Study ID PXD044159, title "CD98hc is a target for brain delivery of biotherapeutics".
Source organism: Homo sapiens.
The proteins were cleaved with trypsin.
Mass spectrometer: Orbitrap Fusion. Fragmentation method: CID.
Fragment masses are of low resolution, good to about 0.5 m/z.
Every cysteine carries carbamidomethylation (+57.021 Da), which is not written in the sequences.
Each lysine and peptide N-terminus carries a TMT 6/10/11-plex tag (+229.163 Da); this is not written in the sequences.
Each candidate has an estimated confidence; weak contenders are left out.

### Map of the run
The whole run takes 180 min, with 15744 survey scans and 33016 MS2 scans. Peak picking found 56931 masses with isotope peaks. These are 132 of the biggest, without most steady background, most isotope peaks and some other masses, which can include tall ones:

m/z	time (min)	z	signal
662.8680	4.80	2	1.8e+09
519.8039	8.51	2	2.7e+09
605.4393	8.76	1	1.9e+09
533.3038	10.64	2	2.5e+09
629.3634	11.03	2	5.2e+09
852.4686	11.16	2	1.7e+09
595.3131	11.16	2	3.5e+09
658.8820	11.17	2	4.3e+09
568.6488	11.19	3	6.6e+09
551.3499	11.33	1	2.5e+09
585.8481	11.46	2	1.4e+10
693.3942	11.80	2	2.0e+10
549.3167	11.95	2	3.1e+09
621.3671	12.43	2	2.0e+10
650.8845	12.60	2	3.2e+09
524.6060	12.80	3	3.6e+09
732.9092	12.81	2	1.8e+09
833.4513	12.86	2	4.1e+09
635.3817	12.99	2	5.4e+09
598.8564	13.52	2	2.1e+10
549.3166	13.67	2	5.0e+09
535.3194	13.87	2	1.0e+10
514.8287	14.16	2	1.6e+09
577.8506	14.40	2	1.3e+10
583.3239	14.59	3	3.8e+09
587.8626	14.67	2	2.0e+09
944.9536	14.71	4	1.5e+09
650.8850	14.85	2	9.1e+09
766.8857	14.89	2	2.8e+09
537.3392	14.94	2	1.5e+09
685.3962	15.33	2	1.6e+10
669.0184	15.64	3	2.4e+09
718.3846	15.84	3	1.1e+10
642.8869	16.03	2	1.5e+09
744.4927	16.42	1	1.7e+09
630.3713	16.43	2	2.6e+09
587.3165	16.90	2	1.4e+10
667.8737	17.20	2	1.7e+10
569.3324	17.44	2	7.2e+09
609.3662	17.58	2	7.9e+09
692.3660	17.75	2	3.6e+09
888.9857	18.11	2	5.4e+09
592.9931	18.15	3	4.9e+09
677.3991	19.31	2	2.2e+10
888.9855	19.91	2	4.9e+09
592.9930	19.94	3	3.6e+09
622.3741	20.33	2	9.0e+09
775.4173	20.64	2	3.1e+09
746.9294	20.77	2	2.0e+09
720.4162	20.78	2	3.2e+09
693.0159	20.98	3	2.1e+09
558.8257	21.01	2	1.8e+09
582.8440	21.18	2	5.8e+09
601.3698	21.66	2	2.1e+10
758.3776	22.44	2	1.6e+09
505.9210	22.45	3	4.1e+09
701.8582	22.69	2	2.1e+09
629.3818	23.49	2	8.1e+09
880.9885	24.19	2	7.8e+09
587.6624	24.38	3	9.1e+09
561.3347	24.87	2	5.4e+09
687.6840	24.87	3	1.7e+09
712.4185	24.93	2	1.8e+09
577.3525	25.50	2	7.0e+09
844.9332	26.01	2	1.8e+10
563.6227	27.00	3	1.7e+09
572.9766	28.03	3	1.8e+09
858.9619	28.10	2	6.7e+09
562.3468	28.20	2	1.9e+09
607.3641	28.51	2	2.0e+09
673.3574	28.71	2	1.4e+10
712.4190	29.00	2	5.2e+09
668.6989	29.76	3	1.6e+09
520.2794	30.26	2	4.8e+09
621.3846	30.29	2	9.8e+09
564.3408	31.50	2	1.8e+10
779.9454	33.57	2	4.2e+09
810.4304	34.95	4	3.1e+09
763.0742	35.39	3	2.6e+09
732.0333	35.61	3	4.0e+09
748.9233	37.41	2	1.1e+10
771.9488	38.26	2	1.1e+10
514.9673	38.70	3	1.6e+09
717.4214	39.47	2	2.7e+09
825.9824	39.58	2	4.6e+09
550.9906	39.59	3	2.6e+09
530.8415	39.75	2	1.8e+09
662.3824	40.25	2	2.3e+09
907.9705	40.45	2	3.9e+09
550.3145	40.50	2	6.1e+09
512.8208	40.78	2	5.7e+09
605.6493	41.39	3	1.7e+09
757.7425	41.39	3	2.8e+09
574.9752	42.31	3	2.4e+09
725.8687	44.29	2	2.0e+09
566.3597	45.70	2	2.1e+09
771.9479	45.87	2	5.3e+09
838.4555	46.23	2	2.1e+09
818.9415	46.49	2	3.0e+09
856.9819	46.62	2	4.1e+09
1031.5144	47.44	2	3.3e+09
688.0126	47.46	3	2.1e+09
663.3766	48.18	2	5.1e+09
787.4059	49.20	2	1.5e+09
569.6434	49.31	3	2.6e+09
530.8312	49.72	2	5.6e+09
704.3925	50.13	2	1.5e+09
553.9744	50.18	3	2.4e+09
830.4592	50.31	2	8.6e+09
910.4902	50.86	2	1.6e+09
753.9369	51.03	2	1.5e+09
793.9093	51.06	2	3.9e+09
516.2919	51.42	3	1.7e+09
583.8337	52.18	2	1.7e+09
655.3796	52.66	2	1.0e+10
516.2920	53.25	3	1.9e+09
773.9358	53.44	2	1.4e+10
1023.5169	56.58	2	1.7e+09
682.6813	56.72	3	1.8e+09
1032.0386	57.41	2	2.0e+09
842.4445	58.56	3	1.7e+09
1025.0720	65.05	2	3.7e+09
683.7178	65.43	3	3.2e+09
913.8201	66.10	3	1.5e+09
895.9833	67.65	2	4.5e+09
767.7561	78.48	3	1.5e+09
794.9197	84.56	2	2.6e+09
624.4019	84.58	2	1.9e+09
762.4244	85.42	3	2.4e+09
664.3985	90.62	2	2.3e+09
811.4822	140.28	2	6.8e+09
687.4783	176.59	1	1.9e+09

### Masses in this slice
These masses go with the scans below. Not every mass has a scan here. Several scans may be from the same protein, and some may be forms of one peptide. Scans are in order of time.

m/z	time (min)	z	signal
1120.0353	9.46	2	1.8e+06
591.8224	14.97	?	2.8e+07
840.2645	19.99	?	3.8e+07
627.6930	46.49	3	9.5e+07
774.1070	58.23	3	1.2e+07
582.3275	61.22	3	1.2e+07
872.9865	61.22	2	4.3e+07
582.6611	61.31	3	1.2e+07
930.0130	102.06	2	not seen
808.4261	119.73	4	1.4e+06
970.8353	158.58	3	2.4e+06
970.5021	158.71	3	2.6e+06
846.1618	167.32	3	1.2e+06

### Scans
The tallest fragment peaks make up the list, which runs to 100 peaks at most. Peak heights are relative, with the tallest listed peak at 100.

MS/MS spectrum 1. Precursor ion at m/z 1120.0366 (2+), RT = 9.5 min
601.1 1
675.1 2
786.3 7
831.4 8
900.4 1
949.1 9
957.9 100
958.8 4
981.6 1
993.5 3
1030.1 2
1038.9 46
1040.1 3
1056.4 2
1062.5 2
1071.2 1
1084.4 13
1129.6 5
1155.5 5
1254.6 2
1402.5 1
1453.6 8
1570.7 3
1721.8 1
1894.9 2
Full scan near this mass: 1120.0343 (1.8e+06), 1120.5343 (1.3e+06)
Annotated peaks: nothing assigned
Rank 1: unassigned

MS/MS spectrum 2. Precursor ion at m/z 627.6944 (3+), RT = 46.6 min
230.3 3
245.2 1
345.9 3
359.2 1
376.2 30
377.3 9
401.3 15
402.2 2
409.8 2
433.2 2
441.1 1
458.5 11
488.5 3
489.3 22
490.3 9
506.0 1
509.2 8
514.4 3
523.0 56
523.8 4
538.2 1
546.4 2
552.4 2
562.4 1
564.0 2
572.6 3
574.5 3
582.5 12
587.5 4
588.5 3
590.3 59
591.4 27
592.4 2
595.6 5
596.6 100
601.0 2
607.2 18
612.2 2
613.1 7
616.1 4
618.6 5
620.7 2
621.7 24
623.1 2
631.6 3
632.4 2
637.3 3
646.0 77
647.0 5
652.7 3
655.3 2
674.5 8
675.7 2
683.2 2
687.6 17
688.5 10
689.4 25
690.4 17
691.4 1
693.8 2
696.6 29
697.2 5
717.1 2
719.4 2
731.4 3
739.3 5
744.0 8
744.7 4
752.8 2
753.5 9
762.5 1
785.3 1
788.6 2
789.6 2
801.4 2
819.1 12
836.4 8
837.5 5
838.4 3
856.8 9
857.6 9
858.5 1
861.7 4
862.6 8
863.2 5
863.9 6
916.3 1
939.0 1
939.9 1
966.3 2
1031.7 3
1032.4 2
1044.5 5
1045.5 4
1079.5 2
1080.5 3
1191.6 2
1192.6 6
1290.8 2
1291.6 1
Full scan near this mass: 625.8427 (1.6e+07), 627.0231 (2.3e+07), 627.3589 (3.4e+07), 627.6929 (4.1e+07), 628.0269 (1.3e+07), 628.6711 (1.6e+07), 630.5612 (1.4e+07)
Annotated peaks: 376.2: y1, 489.3: y2, 590.3: y3, 689.4: y4, 836.4: y5, 401.3: b5++, 458.5: b6++, 1044.5: b7, 523.0: b7++, 1191.6: b8, 596.6: b8++, 1290.8: b9, 646.0: b9++, 696.6: b10++, 687.6: b10-H2O++, 621.7: parent-H2O+++, 377.3: y1 iso1, 490.3: y2 iso1, 591.4: y3 iso1, 837.5: y5 iso1, 1045.5: b7 iso1
Rank 1: RTNAENEFVTIK via the M+1 peak
Assignment confidence: very likely
Not ruled out: YPPHLNPQDTLK (long shot)
More than one sequence is compatible with the scan.

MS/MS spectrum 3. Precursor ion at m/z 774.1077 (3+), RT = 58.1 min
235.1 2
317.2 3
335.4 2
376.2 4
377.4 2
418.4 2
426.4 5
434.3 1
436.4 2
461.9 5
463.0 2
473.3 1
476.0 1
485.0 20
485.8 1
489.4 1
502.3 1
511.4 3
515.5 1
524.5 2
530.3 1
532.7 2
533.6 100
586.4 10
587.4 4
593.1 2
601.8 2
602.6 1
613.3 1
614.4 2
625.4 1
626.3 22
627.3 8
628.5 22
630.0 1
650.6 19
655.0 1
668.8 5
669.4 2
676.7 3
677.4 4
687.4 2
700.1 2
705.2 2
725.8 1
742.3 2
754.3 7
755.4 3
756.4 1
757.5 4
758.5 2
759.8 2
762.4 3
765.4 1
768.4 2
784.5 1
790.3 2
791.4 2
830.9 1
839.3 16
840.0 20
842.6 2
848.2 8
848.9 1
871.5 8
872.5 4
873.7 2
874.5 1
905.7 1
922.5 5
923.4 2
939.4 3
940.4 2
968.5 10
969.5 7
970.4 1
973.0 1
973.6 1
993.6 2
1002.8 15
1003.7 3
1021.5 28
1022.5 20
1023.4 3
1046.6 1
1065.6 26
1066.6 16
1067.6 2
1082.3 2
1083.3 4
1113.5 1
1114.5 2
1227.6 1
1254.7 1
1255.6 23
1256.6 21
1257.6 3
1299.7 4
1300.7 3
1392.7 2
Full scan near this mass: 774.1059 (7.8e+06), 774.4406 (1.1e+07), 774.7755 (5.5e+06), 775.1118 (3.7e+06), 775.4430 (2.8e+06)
Annotated peaks: 376.2: y1, 586.4: y3, 687.4: y4, 871.5: y6, 436.4: y6++, 968.5: y7, 1065.6: y8, 533.6: y8++, 1299.7: y10, 650.6: y10++, 848.2: y14++, 1002.8: y17++, 317.2: b1, 626.3: b4, 754.3: b5, 922.5: b7, 1021.5: b8, 1255.6: b10, 628.5: b10++, 676.7: b11++, 757.5: y5-NH3, 839.3: y14-H2O++ or y14-NH3++, 587.4: y3 iso1, 627.3: b4 iso1, 755.4: b5 iso1, 758.5: y5-NH3 iso1, 872.5: y6 iso1, 923.4: b7 iso1, 969.5: y7 iso1, 1022.5: b8 iso1, 1066.6: y8 iso1, 1256.6: b10 iso1, 1300.7: y10 iso1
Rank 1: SPPDQPAVPHPPPSTPIK
Assignment confidence: near certain
Not ruled out: none close

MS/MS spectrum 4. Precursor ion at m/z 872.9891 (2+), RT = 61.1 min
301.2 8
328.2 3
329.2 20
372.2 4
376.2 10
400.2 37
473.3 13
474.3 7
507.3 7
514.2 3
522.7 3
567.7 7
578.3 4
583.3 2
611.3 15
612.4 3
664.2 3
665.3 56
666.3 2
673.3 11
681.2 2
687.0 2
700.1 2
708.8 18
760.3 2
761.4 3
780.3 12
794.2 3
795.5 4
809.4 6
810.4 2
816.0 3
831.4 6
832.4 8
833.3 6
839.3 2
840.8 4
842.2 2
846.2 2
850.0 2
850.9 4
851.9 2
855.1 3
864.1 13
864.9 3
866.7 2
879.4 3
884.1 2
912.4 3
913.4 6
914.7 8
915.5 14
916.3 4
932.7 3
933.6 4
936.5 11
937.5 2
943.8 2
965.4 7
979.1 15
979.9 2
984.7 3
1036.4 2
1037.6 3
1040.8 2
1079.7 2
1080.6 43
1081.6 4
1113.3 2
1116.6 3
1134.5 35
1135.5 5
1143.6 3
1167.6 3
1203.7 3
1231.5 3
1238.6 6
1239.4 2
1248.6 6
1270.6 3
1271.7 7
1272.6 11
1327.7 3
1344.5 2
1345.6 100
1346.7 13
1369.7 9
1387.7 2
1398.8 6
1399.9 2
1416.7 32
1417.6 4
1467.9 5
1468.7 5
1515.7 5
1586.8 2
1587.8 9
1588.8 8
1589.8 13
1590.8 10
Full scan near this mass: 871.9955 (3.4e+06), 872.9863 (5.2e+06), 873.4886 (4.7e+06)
Annotated peaks: 376.2: y1, 507.3: y2, 578.3: y3, 665.3: y4, 780.3: y5, 879.4: y6, 936.5: y7, 1037.6: y8, 1134.5: y9, 567.7: y9++, 1248.6: y10, 1345.6: y11, 673.3: y11++, 1416.7: y12, 708.8: y12++, 329.2: b1, 400.2: b2, 611.3: b4, 809.4: b6, 1080.6: b9, 1167.6: b10, 1238.6: b11, 1369.7: b12, 1116.6: y9-H2O, 1231.5: y10-NH3, 1327.7: y11-H2O, 301.2: a1, 372.2: a2, 583.3: a4, 864.1: parent-H2O++, 612.4: b4 iso1, 666.3: y4 iso1, 810.4: b6 iso1, 1081.6: b9 iso1, 1135.5: y9 iso1, 1346.7: y11 iso1, 1417.6: y12 iso1
Rank 1: VAPNPTGVDSAMK
Assignment confidence: near certain
Not ruled out: none close

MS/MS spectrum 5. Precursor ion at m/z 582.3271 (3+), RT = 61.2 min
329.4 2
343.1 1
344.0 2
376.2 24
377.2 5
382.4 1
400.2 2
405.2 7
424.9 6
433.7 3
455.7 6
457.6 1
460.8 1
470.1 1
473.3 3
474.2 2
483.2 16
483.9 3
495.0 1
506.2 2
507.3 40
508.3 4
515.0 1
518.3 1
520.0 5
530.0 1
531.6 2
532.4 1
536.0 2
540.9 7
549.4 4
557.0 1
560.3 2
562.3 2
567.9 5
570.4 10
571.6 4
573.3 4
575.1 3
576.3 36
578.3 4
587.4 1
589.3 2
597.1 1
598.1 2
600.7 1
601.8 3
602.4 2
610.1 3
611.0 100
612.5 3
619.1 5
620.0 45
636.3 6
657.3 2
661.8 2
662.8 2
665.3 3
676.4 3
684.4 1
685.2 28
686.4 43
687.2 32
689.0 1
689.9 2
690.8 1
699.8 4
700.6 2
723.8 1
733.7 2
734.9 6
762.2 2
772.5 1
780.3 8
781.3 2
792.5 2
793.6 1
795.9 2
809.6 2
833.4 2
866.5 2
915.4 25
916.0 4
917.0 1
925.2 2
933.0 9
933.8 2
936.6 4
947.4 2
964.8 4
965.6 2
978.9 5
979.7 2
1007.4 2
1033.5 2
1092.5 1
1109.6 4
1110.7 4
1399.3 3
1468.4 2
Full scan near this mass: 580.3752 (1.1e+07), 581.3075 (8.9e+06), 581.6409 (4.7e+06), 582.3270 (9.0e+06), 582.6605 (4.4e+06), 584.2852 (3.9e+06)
The same neutral mass as scan 4, in a different charge state and at about the same time. The peaks in common include that scan's b6, y1, y2, y3, y4, y5, y7 and y9++.
Annotated peaks: 376.2: y1, 507.3: y2, 578.3: y3, 665.3: y4, 780.3: y5, 936.6: y7, 567.9: y9++, 400.2: b2, 809.6: b6, 405.2: b6++, 433.7: b7++, 483.2: b8++, 540.9: b9++, 620.0: b11++, 685.2: b12++, 611.0: b11-H2O++, 576.3: parent-H2O+++, 377.2: y1 iso1, 508.3: y2 iso1, 781.3: y5 iso1
Rank 1: VAPNPTGVDSAMK
Assignment confidence: near certain
Not ruled out: none close

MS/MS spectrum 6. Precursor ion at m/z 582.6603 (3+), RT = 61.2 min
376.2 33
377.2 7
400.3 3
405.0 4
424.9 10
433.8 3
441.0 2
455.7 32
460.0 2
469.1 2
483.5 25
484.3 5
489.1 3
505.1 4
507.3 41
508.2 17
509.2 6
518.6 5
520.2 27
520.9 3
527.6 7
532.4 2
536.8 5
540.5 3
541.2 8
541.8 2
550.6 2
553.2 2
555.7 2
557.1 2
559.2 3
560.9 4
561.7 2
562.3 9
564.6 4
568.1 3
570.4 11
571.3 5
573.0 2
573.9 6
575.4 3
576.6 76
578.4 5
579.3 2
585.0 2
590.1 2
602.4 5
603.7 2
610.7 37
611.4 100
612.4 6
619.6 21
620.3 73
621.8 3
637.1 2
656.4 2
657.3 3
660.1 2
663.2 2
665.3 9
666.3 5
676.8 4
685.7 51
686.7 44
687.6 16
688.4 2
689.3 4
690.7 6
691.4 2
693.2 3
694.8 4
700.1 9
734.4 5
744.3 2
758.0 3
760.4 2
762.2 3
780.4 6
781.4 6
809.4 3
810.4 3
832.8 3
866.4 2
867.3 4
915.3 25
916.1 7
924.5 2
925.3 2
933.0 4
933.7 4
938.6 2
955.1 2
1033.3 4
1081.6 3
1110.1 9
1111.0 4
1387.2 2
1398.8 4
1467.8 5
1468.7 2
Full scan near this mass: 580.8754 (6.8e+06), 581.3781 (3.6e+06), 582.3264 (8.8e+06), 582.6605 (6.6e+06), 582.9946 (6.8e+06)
Annotated peaks: 376.2: y1, 507.3: y2, 578.4: y3, 665.3: y4, 780.4: y5, 400.3: b2, 611.4: b4, 809.4: b6, 866.4: b7, 483.5: b8++, 619.6: b11++, 685.7: b12++, 700.1: y12-H2O++, 424.9: b7-H2O++, 610.7: b11-H2O++, 576.6: parent-H2O+++, 377.2: y1 iso1, 508.2: y2 iso1, 579.3: y3 iso1, 612.4: b4 iso1, 666.3: y4 iso1
Rank 1: VAPNPTGVDSAMK via the M+1 peak
Assignment confidence: very likely
Not ruled out: none close

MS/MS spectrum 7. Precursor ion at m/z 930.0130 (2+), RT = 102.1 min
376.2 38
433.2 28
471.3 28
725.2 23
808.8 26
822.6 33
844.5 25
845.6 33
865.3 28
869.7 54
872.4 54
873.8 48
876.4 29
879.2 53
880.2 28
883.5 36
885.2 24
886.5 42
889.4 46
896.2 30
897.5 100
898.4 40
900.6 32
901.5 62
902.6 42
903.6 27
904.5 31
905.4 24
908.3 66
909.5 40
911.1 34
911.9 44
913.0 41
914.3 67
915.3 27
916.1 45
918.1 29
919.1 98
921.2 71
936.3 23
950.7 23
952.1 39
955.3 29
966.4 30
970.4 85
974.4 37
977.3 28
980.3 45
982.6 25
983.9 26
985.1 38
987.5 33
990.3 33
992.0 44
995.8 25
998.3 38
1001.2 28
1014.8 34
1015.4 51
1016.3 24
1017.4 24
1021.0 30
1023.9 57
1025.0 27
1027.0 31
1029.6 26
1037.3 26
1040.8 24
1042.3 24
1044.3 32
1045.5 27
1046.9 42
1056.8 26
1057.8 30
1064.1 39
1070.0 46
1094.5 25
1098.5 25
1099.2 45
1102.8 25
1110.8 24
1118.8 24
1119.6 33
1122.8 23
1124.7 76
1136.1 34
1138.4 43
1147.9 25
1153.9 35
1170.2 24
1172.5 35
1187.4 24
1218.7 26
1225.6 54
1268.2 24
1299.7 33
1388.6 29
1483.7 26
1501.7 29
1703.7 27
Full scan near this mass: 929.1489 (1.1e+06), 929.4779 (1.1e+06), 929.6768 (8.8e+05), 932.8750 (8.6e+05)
Annotated peaks: 376.2: y1, 980.3: y6, 1094.5: y7, 1225.6: y8, 1388.6: y9, 1501.7: y10, 879.2: b5, 1042.3: b6, 1170.2: b7, 471.3: b2 or y2-H2O, 1483.7: b10 or y10-H2O, 921.2: parent-H2O++, 880.2: b5 iso1
Rank 1: QLYMNYQEALK
Assignment confidence: very likely
Not ruled out: none close

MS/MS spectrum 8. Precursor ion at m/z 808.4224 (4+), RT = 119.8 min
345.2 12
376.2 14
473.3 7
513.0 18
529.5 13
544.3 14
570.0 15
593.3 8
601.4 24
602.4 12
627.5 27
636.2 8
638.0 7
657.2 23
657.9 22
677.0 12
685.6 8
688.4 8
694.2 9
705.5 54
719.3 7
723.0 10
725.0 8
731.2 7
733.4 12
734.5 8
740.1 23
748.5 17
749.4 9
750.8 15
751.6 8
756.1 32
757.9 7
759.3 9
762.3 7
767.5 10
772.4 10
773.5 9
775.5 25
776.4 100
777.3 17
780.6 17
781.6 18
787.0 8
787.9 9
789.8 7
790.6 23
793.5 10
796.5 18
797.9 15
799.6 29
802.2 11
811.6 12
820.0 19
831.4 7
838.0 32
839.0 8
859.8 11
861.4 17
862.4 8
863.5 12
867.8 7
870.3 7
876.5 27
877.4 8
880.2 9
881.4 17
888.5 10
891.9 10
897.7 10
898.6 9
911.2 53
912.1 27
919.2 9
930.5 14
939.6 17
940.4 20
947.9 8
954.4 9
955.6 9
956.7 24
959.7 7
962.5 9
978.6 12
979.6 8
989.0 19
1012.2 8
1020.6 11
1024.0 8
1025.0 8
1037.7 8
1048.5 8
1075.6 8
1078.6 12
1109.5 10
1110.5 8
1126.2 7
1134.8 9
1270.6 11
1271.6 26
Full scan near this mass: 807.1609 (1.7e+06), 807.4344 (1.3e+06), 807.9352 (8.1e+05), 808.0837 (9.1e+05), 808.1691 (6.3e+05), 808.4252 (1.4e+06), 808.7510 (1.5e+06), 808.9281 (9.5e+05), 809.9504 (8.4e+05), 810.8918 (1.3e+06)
Annotated peaks: 376.2: y1, 733.4: y4, 705.5: y11++, 756.1: y12++, 820.0: y13++, 876.5: y14++, 956.7: y15++, 1020.6: y16++, 719.3: y17+++, 1134.8: y18++, 861.4: b6, 962.5: b7, 1075.6: b8, 796.5: b12++, 911.2: b14++, 939.6: b15++, 989.0: b16++, 862.4: b6 iso1
Rank 1: VTPNGYTLDQCIQTGVDNPGHPFIK via the M+1 peak
Assignment confidence: very likely
Not ruled out: none close

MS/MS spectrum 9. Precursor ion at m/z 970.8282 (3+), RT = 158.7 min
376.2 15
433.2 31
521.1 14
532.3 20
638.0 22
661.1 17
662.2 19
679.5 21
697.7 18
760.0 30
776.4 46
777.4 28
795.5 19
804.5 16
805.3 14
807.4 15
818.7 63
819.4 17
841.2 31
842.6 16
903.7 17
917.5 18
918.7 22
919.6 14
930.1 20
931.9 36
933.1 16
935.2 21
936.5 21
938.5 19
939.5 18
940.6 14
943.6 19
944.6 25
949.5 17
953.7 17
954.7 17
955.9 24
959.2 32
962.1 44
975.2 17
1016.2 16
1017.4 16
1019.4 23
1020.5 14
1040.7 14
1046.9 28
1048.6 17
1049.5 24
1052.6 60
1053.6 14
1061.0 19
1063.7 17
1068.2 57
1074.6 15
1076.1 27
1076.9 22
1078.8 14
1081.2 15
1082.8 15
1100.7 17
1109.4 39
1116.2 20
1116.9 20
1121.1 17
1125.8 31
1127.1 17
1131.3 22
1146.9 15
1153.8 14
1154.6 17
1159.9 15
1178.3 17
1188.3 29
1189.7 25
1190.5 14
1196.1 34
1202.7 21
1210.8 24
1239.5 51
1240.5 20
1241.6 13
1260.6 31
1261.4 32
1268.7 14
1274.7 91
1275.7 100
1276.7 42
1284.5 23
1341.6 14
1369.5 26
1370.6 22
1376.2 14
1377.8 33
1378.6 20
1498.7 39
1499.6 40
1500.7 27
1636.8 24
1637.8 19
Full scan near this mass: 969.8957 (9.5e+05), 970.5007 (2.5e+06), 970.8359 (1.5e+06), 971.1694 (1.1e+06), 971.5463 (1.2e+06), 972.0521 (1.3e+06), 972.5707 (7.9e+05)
Annotated peaks: 376.2: y1, 433.2: y2, 532.3: y3, 679.5: y4, 807.4: y5, 1048.6: y7, 1274.7: y9, 638.0: y9++, 1153.8: y18++, 662.2: b4, 1499.6: b11, 1636.8: b12, 818.7: b12++, 931.9: b14++, 1052.6: b16++, 1239.5: b19++, 917.5: y6-H2O, 1500.7: b11 iso1, 1637.8: b12 iso1
Rank 1: N[+0.9840]FIGDYIGMEEHPELQQFVGK
Assignment confidence: long shot
Not ruled out: NFIGDYIGMEEHPELQ[+0.9840]QFVGK (long shot)
Same sequence; the site is what is uncertain.

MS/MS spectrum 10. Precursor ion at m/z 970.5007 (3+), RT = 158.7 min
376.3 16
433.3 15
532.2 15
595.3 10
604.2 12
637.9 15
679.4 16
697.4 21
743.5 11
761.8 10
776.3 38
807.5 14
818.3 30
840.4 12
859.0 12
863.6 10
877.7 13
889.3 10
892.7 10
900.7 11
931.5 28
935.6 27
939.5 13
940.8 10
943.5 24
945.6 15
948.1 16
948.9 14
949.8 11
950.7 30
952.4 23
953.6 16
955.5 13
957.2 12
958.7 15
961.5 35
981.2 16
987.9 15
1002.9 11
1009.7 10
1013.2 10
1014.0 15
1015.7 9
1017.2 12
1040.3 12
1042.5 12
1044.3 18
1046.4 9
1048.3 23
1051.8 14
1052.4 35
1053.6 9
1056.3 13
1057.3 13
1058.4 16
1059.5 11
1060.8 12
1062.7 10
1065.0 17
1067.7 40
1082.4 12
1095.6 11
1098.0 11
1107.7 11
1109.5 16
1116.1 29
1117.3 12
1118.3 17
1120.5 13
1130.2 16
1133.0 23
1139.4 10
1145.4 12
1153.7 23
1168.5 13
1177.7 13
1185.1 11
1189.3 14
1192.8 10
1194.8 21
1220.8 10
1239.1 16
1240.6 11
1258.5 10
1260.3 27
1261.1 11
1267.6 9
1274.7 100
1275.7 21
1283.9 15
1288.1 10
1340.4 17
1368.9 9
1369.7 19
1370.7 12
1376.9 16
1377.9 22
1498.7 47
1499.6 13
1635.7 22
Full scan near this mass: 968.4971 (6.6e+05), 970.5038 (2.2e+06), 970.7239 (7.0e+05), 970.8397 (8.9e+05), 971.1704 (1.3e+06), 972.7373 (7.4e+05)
Annotated peaks: 376.3: y1, 433.3: y2, 532.2: y3, 679.4: y4, 807.5: y5, 935.6: y6, 1177.7: y8, 1274.7: y9, 637.9: y9++, 1067.7: y16++, 1153.7: y18++, 1283.9: y20++, 604.2: b3, 776.3: b5, 1109.5: b8, 1240.6: b9, 1369.7: b10, 1498.7: b11, 1635.7: b12, 818.3: b12++, 931.5: b14++, 987.9: b15++, 1239.1: b19++, 1267.6: b20++, 1052.4: b7 or b16++, 1116.1: b17++ or y17-H2O++, 1275.7: y9 iso1, 1370.7: b10 iso1, 1499.6: b11 iso1
Rank 1: NFIGDYIGMEEHPELQQFVGK
Assignment confidence: near certain
Not ruled out: none close

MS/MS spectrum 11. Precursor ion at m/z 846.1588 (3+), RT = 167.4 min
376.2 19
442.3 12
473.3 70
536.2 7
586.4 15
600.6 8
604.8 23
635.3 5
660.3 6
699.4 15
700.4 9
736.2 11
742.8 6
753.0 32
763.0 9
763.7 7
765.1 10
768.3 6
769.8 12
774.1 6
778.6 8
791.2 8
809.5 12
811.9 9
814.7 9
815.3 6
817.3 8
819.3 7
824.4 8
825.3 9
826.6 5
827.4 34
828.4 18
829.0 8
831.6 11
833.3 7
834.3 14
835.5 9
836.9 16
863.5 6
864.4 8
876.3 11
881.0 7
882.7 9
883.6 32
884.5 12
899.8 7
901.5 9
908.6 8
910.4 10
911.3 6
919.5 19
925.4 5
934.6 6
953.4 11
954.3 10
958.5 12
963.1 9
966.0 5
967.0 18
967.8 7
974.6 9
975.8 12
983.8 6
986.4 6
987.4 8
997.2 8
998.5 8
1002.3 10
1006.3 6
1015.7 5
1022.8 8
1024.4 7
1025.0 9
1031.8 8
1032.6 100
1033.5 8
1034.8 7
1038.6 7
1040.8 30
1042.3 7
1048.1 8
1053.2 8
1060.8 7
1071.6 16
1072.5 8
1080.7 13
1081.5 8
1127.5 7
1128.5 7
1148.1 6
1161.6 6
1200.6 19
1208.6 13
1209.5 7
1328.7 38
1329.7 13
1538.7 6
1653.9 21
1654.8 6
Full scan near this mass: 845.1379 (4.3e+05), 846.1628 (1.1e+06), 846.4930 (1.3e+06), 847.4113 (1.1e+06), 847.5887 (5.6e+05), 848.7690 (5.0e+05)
Annotated peaks: 376.2: y1, 473.3: y2, 586.4: y3, 699.4: y4, 883.6: y6, 442.3: y6++, 998.5: y7, 1208.6: y9, 604.8: y9++, 660.3: b4, 958.5: b7, 1071.6: b8, 1200.6: b9, 600.6: b9++, 1328.7: b10, 1538.7: b12, 769.8: b12++, 1653.9: b13, 876.3: b14++, 919.5: b15++, 1032.6: b17++, 901.5: y14-H2O++, 967.0: b16-H2O++, 827.4: b13++ or b6-H2O, 910.4: y14++ or b15-H2O++, 700.4: y4 iso1, 884.5: y6 iso1, 1072.5: b8 iso1, 1209.5: y9 iso1, 1329.7: b10 iso1, 1654.8: b13 iso1
Rank 1: ITSEGQILEQPLDPSLIPK
Assignment confidence: near certain
Not ruled out: none close

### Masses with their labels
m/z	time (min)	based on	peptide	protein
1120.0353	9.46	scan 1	unlabelled	-
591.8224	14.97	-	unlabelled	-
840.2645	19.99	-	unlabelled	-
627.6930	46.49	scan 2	RTNAENEFVTIK via the M+1 peak	KRT1 (or a close relative), a contaminant
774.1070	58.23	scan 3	SPPDQPAVPHPPPSTPIK	ADD1
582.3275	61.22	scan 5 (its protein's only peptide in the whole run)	VAPNPTGVDSAMK	EGFL7 (rests on one peptide)
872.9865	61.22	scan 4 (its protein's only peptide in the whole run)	VAPNPTGVDSAMK	EGFL7 (rests on one peptide)
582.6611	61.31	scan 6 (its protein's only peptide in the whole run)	VAPNPTGVDSAMK via the M+1 peak	EGFL7 (rests on one peptide)
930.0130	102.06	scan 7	QLYMNYQEALK	RAPH1
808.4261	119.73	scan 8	VTPNGYTLDQCIQTGVDNPGHPFIK via the M+1 peak	CKMT2
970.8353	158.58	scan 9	N[+0.9840]FIGDYIGMEEHPELQQFVGK (only a guess)	MYO1E, if the peptide is right
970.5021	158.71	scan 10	NFIGDYIGMEEHPELQQFVGK	MYO1E
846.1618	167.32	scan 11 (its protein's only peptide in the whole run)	ITSEGQILEQPLDPSLIPK	CCDC80 (rests on one peptide)